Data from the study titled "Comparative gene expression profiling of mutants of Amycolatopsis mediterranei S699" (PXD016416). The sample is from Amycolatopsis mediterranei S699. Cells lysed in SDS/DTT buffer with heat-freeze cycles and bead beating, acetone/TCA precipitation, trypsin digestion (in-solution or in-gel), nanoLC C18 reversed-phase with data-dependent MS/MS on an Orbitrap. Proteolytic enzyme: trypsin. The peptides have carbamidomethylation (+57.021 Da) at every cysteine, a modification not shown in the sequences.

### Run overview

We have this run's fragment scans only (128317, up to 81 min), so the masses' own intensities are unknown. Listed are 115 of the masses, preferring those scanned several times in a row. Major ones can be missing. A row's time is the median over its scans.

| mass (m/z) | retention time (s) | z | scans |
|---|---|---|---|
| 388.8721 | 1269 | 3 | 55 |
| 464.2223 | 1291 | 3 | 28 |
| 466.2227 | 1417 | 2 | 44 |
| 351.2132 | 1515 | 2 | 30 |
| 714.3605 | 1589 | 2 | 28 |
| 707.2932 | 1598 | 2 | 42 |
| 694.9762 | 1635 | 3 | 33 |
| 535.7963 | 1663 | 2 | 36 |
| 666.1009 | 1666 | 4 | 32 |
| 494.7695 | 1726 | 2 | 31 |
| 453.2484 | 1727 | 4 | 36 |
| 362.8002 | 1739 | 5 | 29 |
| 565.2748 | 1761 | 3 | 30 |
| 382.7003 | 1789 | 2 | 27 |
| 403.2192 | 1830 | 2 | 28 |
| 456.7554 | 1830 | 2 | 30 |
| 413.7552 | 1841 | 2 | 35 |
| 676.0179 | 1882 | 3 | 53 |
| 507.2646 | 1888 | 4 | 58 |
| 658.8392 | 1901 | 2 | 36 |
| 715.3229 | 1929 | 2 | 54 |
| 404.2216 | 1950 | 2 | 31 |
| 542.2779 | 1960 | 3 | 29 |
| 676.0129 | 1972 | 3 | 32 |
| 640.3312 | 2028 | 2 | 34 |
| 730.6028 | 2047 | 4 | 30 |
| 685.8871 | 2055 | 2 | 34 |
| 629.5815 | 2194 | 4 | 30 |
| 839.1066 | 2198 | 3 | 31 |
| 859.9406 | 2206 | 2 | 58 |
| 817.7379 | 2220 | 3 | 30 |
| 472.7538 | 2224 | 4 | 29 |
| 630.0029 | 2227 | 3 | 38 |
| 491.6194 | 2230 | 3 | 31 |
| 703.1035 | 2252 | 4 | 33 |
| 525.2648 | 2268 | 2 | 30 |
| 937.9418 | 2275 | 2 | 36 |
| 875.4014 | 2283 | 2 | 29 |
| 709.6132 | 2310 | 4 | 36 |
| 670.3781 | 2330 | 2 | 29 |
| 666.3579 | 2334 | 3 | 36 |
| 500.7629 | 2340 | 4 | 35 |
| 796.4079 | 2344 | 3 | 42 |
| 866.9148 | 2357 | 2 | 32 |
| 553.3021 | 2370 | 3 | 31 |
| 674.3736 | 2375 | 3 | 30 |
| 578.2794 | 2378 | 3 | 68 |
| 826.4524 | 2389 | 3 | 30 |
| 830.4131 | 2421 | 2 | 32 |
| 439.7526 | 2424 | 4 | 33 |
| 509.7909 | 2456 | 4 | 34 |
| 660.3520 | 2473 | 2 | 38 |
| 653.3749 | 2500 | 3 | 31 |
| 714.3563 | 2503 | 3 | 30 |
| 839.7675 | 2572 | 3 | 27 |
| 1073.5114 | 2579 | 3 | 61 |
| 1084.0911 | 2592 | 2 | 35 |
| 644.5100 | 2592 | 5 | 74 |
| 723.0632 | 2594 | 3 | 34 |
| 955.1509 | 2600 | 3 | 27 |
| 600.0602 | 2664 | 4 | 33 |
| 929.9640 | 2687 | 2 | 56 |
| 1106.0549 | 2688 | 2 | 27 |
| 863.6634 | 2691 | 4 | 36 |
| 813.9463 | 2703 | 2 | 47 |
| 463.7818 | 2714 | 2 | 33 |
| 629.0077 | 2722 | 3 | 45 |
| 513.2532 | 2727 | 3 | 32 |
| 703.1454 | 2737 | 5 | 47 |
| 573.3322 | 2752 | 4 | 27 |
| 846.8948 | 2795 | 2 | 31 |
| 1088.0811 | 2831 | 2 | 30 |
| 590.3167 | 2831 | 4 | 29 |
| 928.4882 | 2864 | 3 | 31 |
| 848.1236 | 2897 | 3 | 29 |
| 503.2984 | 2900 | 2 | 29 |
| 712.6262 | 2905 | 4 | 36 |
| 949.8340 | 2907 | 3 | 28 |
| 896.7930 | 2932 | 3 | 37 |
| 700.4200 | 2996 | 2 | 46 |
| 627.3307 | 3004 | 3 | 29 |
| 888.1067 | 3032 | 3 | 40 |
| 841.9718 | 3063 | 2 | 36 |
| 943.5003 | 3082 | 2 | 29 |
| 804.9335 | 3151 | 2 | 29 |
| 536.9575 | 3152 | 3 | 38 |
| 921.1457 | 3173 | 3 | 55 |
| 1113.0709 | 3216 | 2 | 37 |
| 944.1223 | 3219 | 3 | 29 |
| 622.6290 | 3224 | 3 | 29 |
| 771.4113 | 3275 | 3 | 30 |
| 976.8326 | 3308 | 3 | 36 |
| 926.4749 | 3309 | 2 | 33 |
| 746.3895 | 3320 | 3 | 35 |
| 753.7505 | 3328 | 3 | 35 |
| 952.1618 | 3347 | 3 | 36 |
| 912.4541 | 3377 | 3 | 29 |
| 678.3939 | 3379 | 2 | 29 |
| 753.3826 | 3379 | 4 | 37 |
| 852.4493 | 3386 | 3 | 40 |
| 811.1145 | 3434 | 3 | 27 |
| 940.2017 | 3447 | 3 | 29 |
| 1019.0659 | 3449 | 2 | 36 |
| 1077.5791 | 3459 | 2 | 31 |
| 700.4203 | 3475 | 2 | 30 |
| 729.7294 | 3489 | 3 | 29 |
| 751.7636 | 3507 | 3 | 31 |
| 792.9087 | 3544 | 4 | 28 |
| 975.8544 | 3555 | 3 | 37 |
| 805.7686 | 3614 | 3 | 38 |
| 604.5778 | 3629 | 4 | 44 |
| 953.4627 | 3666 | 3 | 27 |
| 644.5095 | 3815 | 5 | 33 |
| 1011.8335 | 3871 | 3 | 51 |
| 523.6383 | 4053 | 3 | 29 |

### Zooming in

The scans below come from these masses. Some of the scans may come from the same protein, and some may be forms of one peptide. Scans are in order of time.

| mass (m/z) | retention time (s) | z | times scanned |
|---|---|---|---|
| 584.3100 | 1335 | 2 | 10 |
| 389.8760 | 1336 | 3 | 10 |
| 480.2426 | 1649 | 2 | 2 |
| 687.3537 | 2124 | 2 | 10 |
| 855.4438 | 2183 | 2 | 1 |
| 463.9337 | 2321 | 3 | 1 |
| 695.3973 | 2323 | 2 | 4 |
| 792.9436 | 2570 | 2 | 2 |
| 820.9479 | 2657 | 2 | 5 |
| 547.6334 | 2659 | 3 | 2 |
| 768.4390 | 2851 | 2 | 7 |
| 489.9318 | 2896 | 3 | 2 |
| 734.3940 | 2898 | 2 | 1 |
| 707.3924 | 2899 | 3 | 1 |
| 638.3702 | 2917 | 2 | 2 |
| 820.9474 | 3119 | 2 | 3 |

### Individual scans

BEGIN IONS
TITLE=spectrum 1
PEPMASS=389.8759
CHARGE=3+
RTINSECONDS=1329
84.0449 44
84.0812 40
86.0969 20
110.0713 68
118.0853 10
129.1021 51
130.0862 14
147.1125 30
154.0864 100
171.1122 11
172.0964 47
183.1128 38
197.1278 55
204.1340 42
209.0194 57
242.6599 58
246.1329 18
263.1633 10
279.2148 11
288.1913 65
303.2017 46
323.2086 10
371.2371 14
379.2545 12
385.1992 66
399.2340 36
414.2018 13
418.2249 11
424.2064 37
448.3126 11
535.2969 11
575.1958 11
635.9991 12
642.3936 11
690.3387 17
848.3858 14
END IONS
Top candidate: QVIHGQSDVGK, almost certain, 99%
Peak identities:
- Q-NH3 immonium, 84.0449
- K-NH3 immonium, 84.0812
- L/I immonium, 86.0969
- H immonium, 110.0713
- y1-H2O, 129.1021
- y1-NH3, 130.0862
- y1, 147.1125
- y2, 204.1340
- y3, 303.2017
- b3-H2O, 323.2086
- y8++, 414.2018
- y4, 418.2249
- b8-H2O++, 424.2064
- b5, 535.2969
- y7, 690.3387
- b8-NH3, 848.3858

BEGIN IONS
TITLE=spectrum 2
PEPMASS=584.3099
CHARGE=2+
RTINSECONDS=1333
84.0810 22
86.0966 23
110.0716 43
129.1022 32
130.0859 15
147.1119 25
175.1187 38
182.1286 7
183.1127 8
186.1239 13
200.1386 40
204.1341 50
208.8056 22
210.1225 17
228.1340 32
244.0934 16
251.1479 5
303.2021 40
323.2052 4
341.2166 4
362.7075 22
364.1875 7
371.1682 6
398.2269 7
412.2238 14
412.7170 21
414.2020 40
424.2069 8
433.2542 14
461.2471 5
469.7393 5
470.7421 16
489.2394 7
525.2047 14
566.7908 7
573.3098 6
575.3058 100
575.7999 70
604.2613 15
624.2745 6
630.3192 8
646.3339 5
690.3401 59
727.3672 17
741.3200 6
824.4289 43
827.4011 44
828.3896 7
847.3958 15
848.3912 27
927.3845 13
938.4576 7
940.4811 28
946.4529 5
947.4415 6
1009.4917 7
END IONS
The same neutral mass as scan 1, at another charge and at about the same time. The peaks in common include that scan's y1, y2, y3, y7 and y8++.
Top candidate: QVIHGQSDVGK, almost certain, 99%
Peak identities:
- K-NH3 immonium, 84.0810
- L/I immonium, 86.0966
- H immonium, 110.0716
- y1-H2O, 129.1022
- y1-NH3, 130.0859
- y1, 147.1119
- y2-H2O, 186.1239
- a2, 200.1386
- y2, 204.1341
- b2-H2O, 210.1225
- b2, 228.1340
- internal IH, 251.1479
- y3, 303.2021
- b3-H2O, 323.2052
- b3, 341.2166
- y8++, 414.2020
- b8-H2O++, 424.2069
- b4-NH3, 461.2471
- y9++, 470.7421
- parent-H2O++, 575.3058
- parent-NH3++, 575.7999
- b6-NH3, 646.3339
- y7, 690.3401
- y8, 827.4011
- b8-H2O, 847.3958
- b8-NH3, 848.3912
- y9, 940.4811

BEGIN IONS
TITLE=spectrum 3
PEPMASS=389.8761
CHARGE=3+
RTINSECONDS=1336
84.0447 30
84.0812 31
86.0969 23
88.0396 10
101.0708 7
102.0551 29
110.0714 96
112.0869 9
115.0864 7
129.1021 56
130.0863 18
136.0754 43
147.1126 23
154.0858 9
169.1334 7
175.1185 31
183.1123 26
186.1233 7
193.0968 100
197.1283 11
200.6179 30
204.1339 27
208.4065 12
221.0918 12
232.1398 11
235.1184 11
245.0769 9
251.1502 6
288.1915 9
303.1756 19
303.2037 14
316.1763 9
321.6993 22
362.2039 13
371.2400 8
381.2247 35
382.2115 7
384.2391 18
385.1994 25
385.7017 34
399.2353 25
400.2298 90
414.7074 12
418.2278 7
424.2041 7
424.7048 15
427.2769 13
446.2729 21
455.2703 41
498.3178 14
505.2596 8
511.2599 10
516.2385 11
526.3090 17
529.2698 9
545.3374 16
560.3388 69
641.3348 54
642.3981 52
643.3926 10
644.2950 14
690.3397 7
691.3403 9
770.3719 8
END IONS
The same precursor as scan 1 and at about the same time. Recurring here: that scan's y1, y2, y3, y4 and y7.
Top candidate: QVIHGQSDVGK, almost certain, 99%
Peak identities:
- Q-NH3 immonium, 84.0447
- K-NH3 immonium, 84.0812
- L/I immonium, 86.0969
- D immonium, 88.0396
- a1, 101.0708
- H immonium, 110.0714
- y1-H2O, 129.1021
- y1-NH3, 130.0863
- y1, 147.1126
- y2-H2O, 186.1233
- y2, 204.1339
- y3, 303.2037
- y4, 418.2278
- b8-H2O++, 424.2041
- y5, 505.2596
- b10++, 511.2599
- y7, 690.3397
Apparently also in the isolation window: RAGVAADEPAGR/3 at m/z 390.54, with y1 175.1185, y2 232.1398, y3 303.1756, y4 400.2298, b5 455.2703, b6 526.3090, y5 529.2698, b7 641.3348, y6 644.2950

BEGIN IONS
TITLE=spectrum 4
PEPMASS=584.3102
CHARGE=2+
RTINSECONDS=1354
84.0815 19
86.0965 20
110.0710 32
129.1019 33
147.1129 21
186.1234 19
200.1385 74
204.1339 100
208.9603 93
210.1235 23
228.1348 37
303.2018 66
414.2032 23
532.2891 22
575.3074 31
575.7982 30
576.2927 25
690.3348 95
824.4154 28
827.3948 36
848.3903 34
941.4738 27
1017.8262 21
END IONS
Same neutral mass as scan 1, at another charge and at about the same time. Recurring here: scan 1's y1, y2, y3, y7 and y8++.
Top candidate: QVIHGQSDVGK, almost certain, 99%
Peak identities:
- K-NH3 immonium, 84.0815
- L/I immonium, 86.0965
- H immonium, 110.0710
- y1-H2O, 129.1019
- y1, 147.1129
- y2-H2O, 186.1234
- a2, 200.1385
- y2, 204.1339
- b2-H2O, 210.1235
- b2, 228.1348
- y3, 303.2018
- y8++, 414.2032
- parent-H2O++, 575.3074
- parent-NH3++, 575.7982
- y7, 690.3348
- y8, 827.3948
- b8-NH3, 848.3903

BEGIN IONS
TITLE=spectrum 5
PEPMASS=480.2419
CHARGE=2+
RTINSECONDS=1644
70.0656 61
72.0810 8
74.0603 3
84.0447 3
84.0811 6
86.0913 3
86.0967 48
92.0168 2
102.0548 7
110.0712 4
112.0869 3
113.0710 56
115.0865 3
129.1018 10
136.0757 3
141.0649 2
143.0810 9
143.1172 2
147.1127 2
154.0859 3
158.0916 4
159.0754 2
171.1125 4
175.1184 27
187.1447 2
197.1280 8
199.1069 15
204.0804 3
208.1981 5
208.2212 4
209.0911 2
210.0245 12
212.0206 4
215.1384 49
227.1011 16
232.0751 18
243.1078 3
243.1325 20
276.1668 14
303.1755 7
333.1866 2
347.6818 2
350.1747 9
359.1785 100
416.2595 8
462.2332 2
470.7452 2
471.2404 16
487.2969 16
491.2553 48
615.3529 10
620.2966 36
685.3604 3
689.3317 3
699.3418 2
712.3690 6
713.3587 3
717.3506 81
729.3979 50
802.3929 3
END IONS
Top candidate: LEPEGTGTR, almost certain, 99%
Peak identities:
- P immonium, 70.0656
- T immonium, 74.0603
- E-H2O immonium, 84.0447
- L/I immonium, 86.0967
- E immonium, 102.0548
- R-NH3 immonium, 112.0869
- internal GT-H2O, 141.0649
- y1-NH3, 158.0916
- internal GT, 159.0754
- y1, 175.1184
- internal EP-CO, 199.1069
- internal EP-H2O, 209.0911
- a2, 215.1384
- internal EP, 227.1011
- b2, 243.1325
- y2, 276.1668
- y3, 333.1866
- y7-H2O++, 350.1747
- y7++, 359.1785
- parent-H2O++, 471.2404
- y5, 491.2553
- y6, 620.2966
- y7-H2O, 699.3418
- y7, 717.3506

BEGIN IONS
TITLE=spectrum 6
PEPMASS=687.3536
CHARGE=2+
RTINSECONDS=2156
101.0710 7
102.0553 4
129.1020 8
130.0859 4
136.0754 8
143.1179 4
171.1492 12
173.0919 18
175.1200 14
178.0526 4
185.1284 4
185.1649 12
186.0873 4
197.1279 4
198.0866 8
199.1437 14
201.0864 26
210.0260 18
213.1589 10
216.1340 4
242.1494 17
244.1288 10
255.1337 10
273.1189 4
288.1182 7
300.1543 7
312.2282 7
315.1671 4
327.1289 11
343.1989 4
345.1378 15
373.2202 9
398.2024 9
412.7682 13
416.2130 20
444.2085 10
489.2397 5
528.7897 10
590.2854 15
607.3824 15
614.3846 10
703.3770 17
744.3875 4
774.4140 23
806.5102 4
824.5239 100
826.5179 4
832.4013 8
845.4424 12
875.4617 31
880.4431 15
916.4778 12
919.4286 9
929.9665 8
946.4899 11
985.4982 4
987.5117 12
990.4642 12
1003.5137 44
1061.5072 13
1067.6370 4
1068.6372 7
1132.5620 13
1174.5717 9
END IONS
Top candidate: AGLEGATALTNAER, almost certain, 99%
Peak identities:
- a2, 101.0710
- E immonium, 102.0553
- y1, 175.1200
- b3, 242.1494
- internal ATA, 244.1288
- internal GLE, 300.1543
- y4, 489.2397
- y5, 590.2854
- y6, 703.3770
- y7, 774.4140
- y8, 875.4617
- y9, 946.4899
- y10-H2O, 985.4982
- y10, 1003.5137
- y11, 1132.5620

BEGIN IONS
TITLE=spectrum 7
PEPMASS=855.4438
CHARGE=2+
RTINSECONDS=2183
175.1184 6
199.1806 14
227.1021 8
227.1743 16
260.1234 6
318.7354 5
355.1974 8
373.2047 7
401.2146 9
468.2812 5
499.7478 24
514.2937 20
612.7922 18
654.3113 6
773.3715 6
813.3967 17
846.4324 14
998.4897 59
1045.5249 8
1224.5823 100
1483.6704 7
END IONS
Top candidate: ILTGTPEPQGSDLPER, highly likely, 90%
Peak identities:
- y1, 175.1184
- a2, 199.1806
- internal PE, 227.1021
- b2, 227.1743
- internal TGT, 260.1234
- internal LTGT, 373.2047
- y3, 401.2146
- b5-H2O, 468.2812
- y9++, 499.7478
- y4, 514.2937
- y11++, 612.7922
- y12-H2O++, 654.3113
- y7, 773.3715
- parent-H2O++, 846.4324
- y9, 998.4897
- y11, 1224.5823

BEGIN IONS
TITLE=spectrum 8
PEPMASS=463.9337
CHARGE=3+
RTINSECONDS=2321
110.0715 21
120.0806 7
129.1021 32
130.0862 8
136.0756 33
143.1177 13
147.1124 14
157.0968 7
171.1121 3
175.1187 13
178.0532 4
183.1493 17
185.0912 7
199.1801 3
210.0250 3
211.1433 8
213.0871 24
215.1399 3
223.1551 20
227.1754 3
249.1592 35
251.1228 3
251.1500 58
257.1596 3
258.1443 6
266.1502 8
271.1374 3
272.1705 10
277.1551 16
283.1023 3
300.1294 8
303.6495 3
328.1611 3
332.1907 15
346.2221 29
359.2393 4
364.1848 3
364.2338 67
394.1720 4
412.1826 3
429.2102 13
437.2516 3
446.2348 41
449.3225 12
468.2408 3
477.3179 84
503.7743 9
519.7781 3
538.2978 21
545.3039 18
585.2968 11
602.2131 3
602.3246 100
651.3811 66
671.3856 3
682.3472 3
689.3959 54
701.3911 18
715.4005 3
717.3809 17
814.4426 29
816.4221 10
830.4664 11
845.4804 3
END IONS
Top candidate: HLIIPDVGVNGQK, almost certain, 99%
Peak identities:
- H immonium, 110.0715
- y1-H2O, 129.1021
- y1-NH3, 130.0862
- y1, 147.1124
- internal VG, 157.0968
- internal IP-CO, 183.1493
- internal PD-CO, 185.0912
- internal LI-CO, 199.1801
- internal IP, 211.1433
- internal PD, 213.0871
- a2, 223.1551
- internal LI, 227.1754
- b2, 251.1500
- y2-H2O, 257.1596
- y2-NH3, 258.1443
- internal GVN, 271.1374
- internal NGQ, 300.1294
- internal GVNG, 328.1611
- y3, 332.1907
- b3-H2O, 346.2221
- b3, 364.2338
- y4-NH3, 429.2102
- y4, 446.2348
- a4, 449.3225
- internal PDVGV, 468.2408
- b4, 477.3179
- y5, 545.3039
- y6-NH3, 585.2968
- y6, 602.3246
- b6-H2O, 671.3856
- b6, 689.3959
- y7, 701.3911
- y8, 816.4221
- b8, 845.4804
Apparently also in the isolation window: IYLTYVR/2 at m/z 464.27, with y1 175.1187, b2 277.1551, y3 437.2516, y4 538.2978, y5 651.3811, y6 814.4426

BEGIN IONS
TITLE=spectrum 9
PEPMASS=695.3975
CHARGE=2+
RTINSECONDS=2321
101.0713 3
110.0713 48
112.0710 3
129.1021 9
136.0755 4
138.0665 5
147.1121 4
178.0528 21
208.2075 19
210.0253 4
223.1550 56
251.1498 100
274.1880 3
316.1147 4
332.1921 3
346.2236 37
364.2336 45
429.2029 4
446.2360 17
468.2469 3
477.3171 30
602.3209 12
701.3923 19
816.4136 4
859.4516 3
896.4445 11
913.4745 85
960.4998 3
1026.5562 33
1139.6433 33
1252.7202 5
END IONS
Same neutral mass as scan 8, at another charge and at about the same time. The peaks in common include scan 8's b3, b4, y1, y3, y4, y6, y7 and y8.
Top candidate: HLIIPDVGVNGQK, almost certain, 99%
Peak identities:
- Q immonium, 101.0713
- H immonium, 110.0713
- y1-H2O, 129.1021
- y1, 147.1121
- a2, 223.1550
- b2, 251.1498
- y3, 332.1921
- b3-H2O, 346.2236
- b3, 364.2336
- y4-NH3, 429.2029
- y4, 446.2360
- internal PDVGV, 468.2469
- b4, 477.3171
- y6, 602.3209
- y7, 701.3923
- y8, 816.4136
- y9-NH3, 896.4445
- y9, 913.4745
- y10, 1026.5562
- y11, 1139.6433
- y12, 1252.7202

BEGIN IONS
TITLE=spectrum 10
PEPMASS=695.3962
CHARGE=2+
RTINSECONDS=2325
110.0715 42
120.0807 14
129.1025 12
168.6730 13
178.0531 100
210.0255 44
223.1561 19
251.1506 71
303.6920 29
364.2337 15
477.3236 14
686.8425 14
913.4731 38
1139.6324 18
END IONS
Same neutral mass as scan 8, in a different charge state and at about the same time. Shared peaks include that scan's b2, b3 and b4.
Top candidate: HLIIPDVGVNGQK, highly likely, 90%
Peak identities:
- H immonium, 110.0715
- y1-H2O, 129.1025
- a2, 223.1561
- b2, 251.1506
- b3, 364.2337
- b4, 477.3236
- y9, 913.4731
- y11, 1139.6324

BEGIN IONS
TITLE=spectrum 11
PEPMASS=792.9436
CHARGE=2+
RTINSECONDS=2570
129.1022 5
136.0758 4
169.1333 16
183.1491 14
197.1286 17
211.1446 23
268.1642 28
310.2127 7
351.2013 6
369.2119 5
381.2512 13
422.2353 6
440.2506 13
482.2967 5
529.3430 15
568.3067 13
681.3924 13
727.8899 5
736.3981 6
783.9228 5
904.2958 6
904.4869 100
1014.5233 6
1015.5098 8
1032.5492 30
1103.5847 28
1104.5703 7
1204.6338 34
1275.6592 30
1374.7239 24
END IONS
Top candidate: IPVATAQPYDVVVGR, almost certain, 99%
Peak identities:
- Y immonium, 136.0758
- internal PV-CO, 169.1333
- a2, 183.1491
- internal PV, 197.1286
- b2, 211.1446
- internal PVA, 268.1642
- b3, 310.2127
- internal PVAT, 369.2119
- b4, 381.2512
- internal PVATA, 440.2506
- b5, 482.2967
- y5, 529.3430
- internal PVATAQ, 568.3067
- b7, 681.3924
- y14-NH3++, 727.8899
- y14++, 736.3981
- parent-H2O++, 783.9228
- y8, 904.4869
- y9-H2O, 1014.5233
- y9-NH3, 1015.5098
- y9, 1032.5492
- y10, 1103.5847
- y11, 1204.6338
- y12, 1275.6592
- y13, 1374.7239

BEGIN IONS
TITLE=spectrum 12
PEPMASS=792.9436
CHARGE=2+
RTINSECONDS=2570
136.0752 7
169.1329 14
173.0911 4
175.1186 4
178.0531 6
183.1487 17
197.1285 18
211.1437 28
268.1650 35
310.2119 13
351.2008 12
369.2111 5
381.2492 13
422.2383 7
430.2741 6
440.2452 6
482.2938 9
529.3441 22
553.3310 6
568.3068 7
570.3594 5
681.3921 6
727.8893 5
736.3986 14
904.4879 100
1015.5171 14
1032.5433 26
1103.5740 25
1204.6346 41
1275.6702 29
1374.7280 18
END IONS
The same precursor as scan 11 and at about the same time. Shared peaks include that scan's y5, y8, y9, y10, y11, y12, y13 and y14++.
Top candidate: IPVATAQPYDVVVGR, almost certain, 99%
Peak identities:
- Y immonium, 136.0752
- internal PV-CO, 169.1329
- internal AT, 173.0911
- y1, 175.1186
- a2, 183.1487
- internal PV, 197.1285
- b2, 211.1437
- internal PVA, 268.1650
- b3, 310.2119
- internal PVAT, 369.2111
- b4, 381.2492
- y4, 430.2741
- b5, 482.2938
- y5, 529.3441
- b6, 553.3310
- internal PVATAQ, 568.3068
- b7, 681.3921
- y14-NH3++, 727.8893
- y14++, 736.3986
- y8, 904.4879
- y9-NH3, 1015.5171
- y9, 1032.5433
- y10, 1103.5740
- y11, 1204.6346
- y12, 1275.6702
- y13, 1374.7280

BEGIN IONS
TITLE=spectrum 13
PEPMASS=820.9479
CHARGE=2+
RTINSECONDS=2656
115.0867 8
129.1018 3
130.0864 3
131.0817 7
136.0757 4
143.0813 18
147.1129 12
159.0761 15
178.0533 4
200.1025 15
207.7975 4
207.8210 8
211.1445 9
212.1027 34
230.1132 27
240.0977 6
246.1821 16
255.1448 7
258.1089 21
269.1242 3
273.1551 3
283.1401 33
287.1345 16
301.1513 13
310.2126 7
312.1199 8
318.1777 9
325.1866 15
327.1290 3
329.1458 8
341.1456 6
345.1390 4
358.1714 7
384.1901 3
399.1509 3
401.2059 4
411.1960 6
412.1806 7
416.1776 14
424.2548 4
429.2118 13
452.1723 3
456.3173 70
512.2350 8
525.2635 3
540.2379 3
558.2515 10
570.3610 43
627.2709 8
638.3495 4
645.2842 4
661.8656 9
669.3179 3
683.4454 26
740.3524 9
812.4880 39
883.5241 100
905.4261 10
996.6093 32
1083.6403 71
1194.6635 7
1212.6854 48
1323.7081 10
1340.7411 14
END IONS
Top candidate: AASAQESIAEINPLVK, almost certain, 99%
Peak identities:
- a2, 115.0867
- y1-H2O, 129.1018
- y1-NH3, 130.0864
- internal AS-CO, 131.0817
- b2, 143.0813
- y1, 147.1129
- internal AS, 159.0761
- internal AQ, 200.1025
- internal PL, 211.1445
- b3-H2O, 212.1027
- b3, 230.1132
- internal QE-H2O, 240.0977
- y2, 246.1821
- internal QE, 258.1089
- internal SAQ-H2O, 269.1242
- a4, 273.1551
- b4-H2O, 283.1401
- internal SAQ, 287.1345
- b4, 301.1513
- internal PLV, 310.2126
- internal INP, 325.1866
- internal QES-H2O, 327.1290
- internal AQE, 329.1458
- internal QES, 345.1390
- internal ASAQ, 358.1714
- internal ESIA, 401.2059
- b5-H2O, 411.1960
- b5-NH3, 412.1806
- internal SAQE, 416.1776
- internal NPLV, 424.2548
- b5, 429.2118
- y4, 456.3173
- b6-H2O, 540.2379
- b6, 558.2515
- y5, 570.3610
- b7-H2O, 627.2709
- b7, 645.2842
- y12-H2O++, 661.8656
- y6, 683.4454
- b8-H2O, 740.3524
- y7, 812.4880
- y8, 883.5241
- y9, 996.6093
- y10, 1083.6403
- y11-H2O, 1194.6635
- y11, 1212.6854
- y12-NH3, 1323.7081
- y12, 1340.7411

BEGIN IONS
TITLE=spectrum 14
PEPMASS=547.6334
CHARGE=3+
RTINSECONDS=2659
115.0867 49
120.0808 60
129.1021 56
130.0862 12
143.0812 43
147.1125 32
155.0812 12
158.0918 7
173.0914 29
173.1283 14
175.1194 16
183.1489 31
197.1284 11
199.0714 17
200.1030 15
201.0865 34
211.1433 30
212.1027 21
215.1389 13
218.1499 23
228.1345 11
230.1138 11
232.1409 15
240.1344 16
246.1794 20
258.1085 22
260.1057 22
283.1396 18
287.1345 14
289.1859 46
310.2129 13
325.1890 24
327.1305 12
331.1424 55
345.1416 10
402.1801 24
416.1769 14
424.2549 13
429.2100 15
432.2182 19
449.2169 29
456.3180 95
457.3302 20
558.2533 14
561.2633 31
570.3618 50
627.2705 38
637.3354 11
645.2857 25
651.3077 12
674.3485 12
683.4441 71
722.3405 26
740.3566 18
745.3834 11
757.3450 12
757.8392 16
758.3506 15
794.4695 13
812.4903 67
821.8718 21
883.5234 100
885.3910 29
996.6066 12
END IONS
The same neutral mass as scan 13, at another charge and at about the same time. The peaks in common include scan 13's y1, y2, y4, y5, y6, y7, y8 and y9.
Top candidate: AASAQESIAEINPLVK, almost certain, 99%
Peak identities:
- a2, 115.0867
- y1-H2O, 129.1021
- y1-NH3, 130.0862
- b2, 143.0812
- y1, 147.1125
- internal AE-CO, 173.0914
- internal PL-CO, 183.1489
- internal AQ, 200.1030
- internal AE, 201.0865
- internal PL, 211.1433
- b3-H2O, 212.1027
- internal IN, 228.1345
- b3, 230.1138
- y2, 246.1794
- internal QE, 258.1085
- b4-H2O, 283.1396
- internal SAQ, 287.1345
- internal PLV, 310.2129
- internal INP, 325.1890
- internal QES-H2O, 327.1305
- internal QES, 345.1416
- internal SAQE, 416.1769
- internal NPLV, 424.2549
- b5, 429.2100
- y4, 456.3180
- b6, 558.2533
- y5, 570.3618
- b7-H2O, 627.2705
- b7, 645.2857
- y6, 683.4441
- b8-H2O, 740.3566
- y7-H2O, 794.4695
- y7, 812.4903
- y8, 883.5234
- y9, 996.6066
Apparently also in the isolation window: KHDAIHPFDHDEAQFAQALEAEGR/5 at m/z 547.26, with y1 175.1194, y2 232.1409, y4 432.2182, y5 561.2633, y6 674.3485, y7 745.3834

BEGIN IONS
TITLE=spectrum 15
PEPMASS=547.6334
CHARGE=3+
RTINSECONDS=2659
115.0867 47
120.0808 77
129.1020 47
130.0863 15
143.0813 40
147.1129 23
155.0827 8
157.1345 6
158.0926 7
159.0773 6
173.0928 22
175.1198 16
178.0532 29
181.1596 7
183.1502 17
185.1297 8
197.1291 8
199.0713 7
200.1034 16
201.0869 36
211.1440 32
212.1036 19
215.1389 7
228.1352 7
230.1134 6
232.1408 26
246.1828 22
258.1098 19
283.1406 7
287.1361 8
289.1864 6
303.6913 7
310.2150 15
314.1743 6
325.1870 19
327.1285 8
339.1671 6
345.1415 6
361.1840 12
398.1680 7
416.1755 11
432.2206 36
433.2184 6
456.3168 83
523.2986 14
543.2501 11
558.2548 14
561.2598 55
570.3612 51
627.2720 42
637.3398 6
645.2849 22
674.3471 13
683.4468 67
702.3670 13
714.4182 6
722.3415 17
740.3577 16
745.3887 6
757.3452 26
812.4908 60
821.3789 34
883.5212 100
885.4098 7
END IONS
Same precursor as scan 14 and at about the same time. The peaks in common include that scan's b7, y1, y2, y4, y5, y6, y7 and y8.
Top candidate: AASAQESIAEINPLVK, almost certain, 99%
Peak identities:
- a2, 115.0867
- y1-H2O, 129.1020
- y1-NH3, 130.0863
- b2, 143.0813
- y1, 147.1129
- internal IA-CO, 157.1345
- internal AS, 159.0773
- internal AE-CO, 173.0928
- internal PL-CO, 183.1502
- internal IA, 185.1297
- internal AQ, 200.1034
- internal AE, 201.0869
- internal PL, 211.1440
- b3-H2O, 212.1036
- internal IN, 228.1352
- b3, 230.1134
- y2, 246.1828
- internal QE, 258.1098
- b4-H2O, 283.1406
- internal SAQ, 287.1361
- internal PLV, 310.2150
- internal INP, 325.1870
- internal QES-H2O, 327.1285
- internal QES, 345.1415
- internal SAQE, 416.1755
- y4, 456.3168
- b6, 558.2548
- y5, 570.3612
- b7-H2O, 627.2720
- b7, 645.2849
- y6, 683.4468
- b8-H2O, 740.3577
- y7, 812.4908
- y8, 883.5212
Apparently also in the isolation window: KHDAIHPFDHDEAQFAQALEAEGR/5 at m/z 547.26, with y1 175.1198, y2 232.1408, y3 361.1840, y4 432.2206, y5 561.2598, y6 674.3471, b6 702.3670, y7 745.3887

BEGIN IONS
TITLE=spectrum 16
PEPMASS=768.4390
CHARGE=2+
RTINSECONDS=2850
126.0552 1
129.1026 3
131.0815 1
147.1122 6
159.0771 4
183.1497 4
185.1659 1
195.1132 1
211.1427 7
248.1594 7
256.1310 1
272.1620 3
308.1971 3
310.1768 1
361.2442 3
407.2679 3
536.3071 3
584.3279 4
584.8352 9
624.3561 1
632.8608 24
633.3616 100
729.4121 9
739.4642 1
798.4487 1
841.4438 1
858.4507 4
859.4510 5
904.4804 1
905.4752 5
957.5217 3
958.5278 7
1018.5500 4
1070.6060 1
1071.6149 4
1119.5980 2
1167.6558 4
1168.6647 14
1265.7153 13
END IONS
Top candidate: SALPPLVEPAAELTK, almost certain, 99%
Peak identities:
- y1-H2O, 129.1026
- a2, 131.0815
- y1, 147.1122
- b2, 159.0771
- y2, 248.1594
- b3, 272.1620
- internal LPP, 308.1971
- y3, 361.2442
- internal PPLVE, 536.3071
- y11++, 584.3279
- y12++, 632.8608
- internal PPLVEP, 633.3616
- y7, 729.4121
- y8, 858.4507
- y9, 957.5217
- y10, 1070.6060
- y11, 1167.6558

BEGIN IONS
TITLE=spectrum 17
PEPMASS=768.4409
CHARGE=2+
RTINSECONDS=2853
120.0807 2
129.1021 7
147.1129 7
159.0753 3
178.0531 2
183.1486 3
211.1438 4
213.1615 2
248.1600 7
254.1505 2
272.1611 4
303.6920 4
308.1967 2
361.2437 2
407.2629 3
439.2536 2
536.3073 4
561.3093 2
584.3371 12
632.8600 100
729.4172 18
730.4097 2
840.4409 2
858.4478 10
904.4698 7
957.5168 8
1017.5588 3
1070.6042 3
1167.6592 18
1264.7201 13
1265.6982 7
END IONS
The same precursor as scan 16 and at about the same time. Recurring here: scan 16's y3, y7, y8, y9, y10, y11, y11++ and y12++.
Top candidate: SALPPLVEPAAELTK, almost certain, 99%
Peak identities:
- y1-H2O, 129.1021
- y1, 147.1129
- b2, 159.0753
- internal LP-CO, 183.1486
- internal LP, 211.1438
- internal LV, 213.1615
- y2, 248.1600
- b3-H2O, 254.1505
- b3, 272.1611
- internal LPP, 308.1967
- y3, 361.2437
- internal PPLV, 407.2629
- internal PLVE, 439.2536
- internal PPLVE, 536.3073
- y11++, 584.3371
- y12++, 632.8600
- y7, 729.4172
- y8-H2O, 840.4409
- y8, 858.4478
- y9, 957.5168
- y10, 1070.6042
- y11, 1167.6592
- y12, 1264.7201

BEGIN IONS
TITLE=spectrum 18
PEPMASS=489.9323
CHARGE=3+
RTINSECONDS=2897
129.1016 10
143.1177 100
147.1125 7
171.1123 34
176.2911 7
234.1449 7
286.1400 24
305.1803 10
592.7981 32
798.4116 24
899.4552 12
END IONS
Top candidate: GLLGDLTGHLADASK, almost certain, 99%
Peak identities:
- y1-H2O, 129.1016
- a2, 143.1177
- y1, 147.1125
- b2, 171.1123
- y2, 234.1449
- internal LGD, 286.1400
- y3, 305.1803
- y12++, 592.7981
- y8, 798.4116
- y9, 899.4552

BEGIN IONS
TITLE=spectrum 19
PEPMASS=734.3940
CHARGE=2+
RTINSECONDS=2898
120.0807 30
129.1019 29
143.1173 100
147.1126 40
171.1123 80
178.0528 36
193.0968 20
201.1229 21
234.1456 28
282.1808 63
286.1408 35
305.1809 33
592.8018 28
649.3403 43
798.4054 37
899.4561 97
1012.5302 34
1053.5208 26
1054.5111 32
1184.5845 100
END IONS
The same neutral mass as scan 18, at another charge and at about the same time. The peaks in common include that scan's b2, y1, y2, y3, y8, y9 and y12++.
Top candidate: GLLGDLTGHLADASK, almost certain, 99%
Peak identities:
- y1-H2O, 129.1019
- a2, 143.1173
- y1, 147.1126
- b2, 171.1123
- y2, 234.1456
- internal LGD, 286.1408
- y3, 305.1809
- y12++, 592.8018
- y13++, 649.3403
- y8, 798.4054
- y9, 899.4561
- y10, 1012.5302
- y12, 1184.5845

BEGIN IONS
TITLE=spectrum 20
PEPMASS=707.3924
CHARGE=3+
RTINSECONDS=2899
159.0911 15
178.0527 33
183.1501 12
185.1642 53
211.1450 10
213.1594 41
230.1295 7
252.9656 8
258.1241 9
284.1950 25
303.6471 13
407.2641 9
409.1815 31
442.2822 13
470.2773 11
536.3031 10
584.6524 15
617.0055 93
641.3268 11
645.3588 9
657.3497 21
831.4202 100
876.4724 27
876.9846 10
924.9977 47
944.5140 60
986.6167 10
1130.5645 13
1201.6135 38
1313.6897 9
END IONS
Compared with scan 17, this peptide measures about 584.29 Da heavier. Moved by the same mass, divided by the ion's charge: scan 17's y7 to 1313.6897 (y12 here), y11++ to 876.4724 (y16++ here), y12++ to 924.9977 (y17++ here).
Top candidate: SALPPLVEPAAELTKEEVAR, about even, 60%
Peak identities:
- y17+++, 617.0055
- y12++, 657.3497
- y16++, 876.4724
- y17++, 924.9977
- y12, 1313.6897
Apparently also in the isolation window: IVAWIGEAVEAGAK/2 at m/z 707.39, with b2 213.1594, b3 284.1950, b4 470.2773, y7 645.3588, y9 831.4202, y12 1201.6135

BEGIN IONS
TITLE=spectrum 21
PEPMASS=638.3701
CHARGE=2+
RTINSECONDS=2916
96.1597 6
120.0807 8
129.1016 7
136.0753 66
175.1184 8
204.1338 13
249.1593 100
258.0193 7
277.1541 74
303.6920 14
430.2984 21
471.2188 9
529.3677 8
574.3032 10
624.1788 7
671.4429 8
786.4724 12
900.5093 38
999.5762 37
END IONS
Top candidate: YLVNDAAVLLGK, almost certain, 99%
Peak identities:
- y1-H2O, 129.1016
- Y immonium, 136.0753
- y2, 204.1338
- a2, 249.1593
- b2, 277.1541
- y4, 430.2984
- y5, 529.3677
- y7, 671.4429
- y8, 786.4724
- y9, 900.5093
- y10, 999.5762

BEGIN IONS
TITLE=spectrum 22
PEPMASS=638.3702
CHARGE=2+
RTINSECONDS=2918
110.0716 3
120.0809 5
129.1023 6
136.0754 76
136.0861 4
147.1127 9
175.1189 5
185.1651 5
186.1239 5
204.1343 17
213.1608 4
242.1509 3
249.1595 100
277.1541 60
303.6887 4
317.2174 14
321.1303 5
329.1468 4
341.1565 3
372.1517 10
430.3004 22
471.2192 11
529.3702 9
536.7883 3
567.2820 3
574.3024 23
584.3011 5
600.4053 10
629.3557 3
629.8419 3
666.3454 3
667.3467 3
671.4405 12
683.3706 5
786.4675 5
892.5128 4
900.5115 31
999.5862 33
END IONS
Same precursor as scan 21 and at about the same time. Shared peaks include scan 21's b2, y2, y4, y5, y7, y8, y9 and y10.
Top candidate: YLVNDAAVLLGK, almost certain, 99%
Peak identities:
- y1-H2O, 129.1023
- Y immonium, 136.0754
- y1, 147.1127
- internal LV-CO, 185.1651
- y2-H2O, 186.1239
- y2, 204.1343
- internal LV, 213.1608
- internal AAV, 242.1509
- a2, 249.1595
- b2, 277.1541
- y3, 317.2174
- internal VND, 329.1468
- internal NDAA, 372.1517
- y4, 430.3004
- y5, 529.3702
- y6, 600.4053
- parent-H2O++, 629.3557
- y7, 671.4405
- y8, 786.4675
- y9, 900.5115
- y10, 999.5862

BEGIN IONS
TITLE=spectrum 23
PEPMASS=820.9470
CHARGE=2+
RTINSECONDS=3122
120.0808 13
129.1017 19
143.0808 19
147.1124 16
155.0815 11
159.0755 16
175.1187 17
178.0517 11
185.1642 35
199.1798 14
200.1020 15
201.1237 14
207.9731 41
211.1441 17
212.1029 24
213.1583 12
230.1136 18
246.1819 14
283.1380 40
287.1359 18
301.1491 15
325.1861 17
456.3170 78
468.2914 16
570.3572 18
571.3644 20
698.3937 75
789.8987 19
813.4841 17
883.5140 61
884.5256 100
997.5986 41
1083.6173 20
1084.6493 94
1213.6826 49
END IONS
The same neutral mass as scan 14, at another charge, but 8 min later. The peaks in common include that scan's b2, b3, y1, y2, y4, y5 and y8.
Top candidate: AASAQESIAEINPLVK, almost certain, 99%
Peak identities:
- y1-H2O, 129.1017
- b2, 143.0808
- y1, 147.1124
- b3-H2O, 212.1029
- b3, 230.1136
- y2, 246.1819
- b4-H2O, 283.1380
- internal SAQ, 287.1359
- b4, 301.1491
- internal INP, 325.1861
- y4, 456.3170
- y5, 570.3572
- y8, 883.5140

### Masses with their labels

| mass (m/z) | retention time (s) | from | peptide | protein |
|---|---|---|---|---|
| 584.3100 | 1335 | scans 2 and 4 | QVIHGQSDVGK | Probable adenylyltransferase/sulfurtransferase MoeZ (A0A9R0U6I5) |
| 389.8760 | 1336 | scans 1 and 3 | QVIHGQSDVGK | Probable adenylyltransferase/sulfurtransferase MoeZ (A0A9R0U6I5) |
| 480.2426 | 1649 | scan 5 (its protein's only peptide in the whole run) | LEPEGTGTR | Activator of Hsp90 ATPase homologue 1/2-like C-terminal domain-containing protein (A0A9R0U9X2) (rests on one peptide) |
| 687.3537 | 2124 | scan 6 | AGLEGATALTNAER | TetR family transcriptional regulator (A0A9R0U9U4) |
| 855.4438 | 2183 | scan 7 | ILTGTPEPQGSDLPER | TetR family transcriptional regulator (A0A9R0U9U4) |
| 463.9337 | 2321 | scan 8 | HLIIPDVGVNGQK | Probable adenylyltransferase/sulfurtransferase MoeZ (A0A9R0U6I5) |
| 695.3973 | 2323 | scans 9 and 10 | HLIIPDVGVNGQK | Probable adenylyltransferase/sulfurtransferase MoeZ (A0A9R0U6I5) |
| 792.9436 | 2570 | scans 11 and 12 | IPVATAQPYDVVVGR | aroB |
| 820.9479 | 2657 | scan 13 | AASAQESIAEINPLVK | Probable adenylyltransferase/sulfurtransferase MoeZ (A0A9R0U6I5) |
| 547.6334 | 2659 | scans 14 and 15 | AASAQESIAEINPLVK | Probable adenylyltransferase/sulfurtransferase MoeZ (A0A9R0U6I5) |
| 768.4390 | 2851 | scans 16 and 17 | SALPPLVEPAAELTK | Probable adenylyltransferase/sulfurtransferase MoeZ (A0A9R0U6I5) |
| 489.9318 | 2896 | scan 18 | GLLGDLTGHLADASK | aroB |
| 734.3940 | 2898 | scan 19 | GLLGDLTGHLADASK | aroB |
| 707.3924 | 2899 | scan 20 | SALPPLVEPAAELTKEEVAR (uncertain) | Probable adenylyltransferase/sulfurtransferase MoeZ (A0A9R0U6I5), if the peptide is right |
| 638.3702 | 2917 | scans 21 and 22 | YLVNDAAVLLGK | Probable adenylyltransferase/sulfurtransferase MoeZ (A0A9R0U6I5) |
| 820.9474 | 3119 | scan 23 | AASAQESIAEINPLVK | Probable adenylyltransferase/sulfurtransferase MoeZ (A0A9R0U6I5) |

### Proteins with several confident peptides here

- Scans 1, 2, 3, 4, 8, 9, 10, 13, 14, 15, 16, 17, 21, 22 and 23: 5 peptides of Probable adenylyltransferase/sulfurtransferase MoeZ (RAM_05685, A0A9R0U6I5). These scans cover residues 2-16, 25-37, 84-94, 97-112 and 146-157 of its 391 residues. Scan 20 may belong here too.
- Scans 6 and 7: 2 peptides of TetR family transcriptional regulator (RAM_23370, A0A9R0U9U4). These scans cover residues 184-199 and 205-218 of its 231 residues.
- Scans 11, 12, 18 and 19: 2 peptides of 3-dehydroquinate synthase (aroB, A0A9R0NV78). These scans cover residues 7-36 of its 369 residues.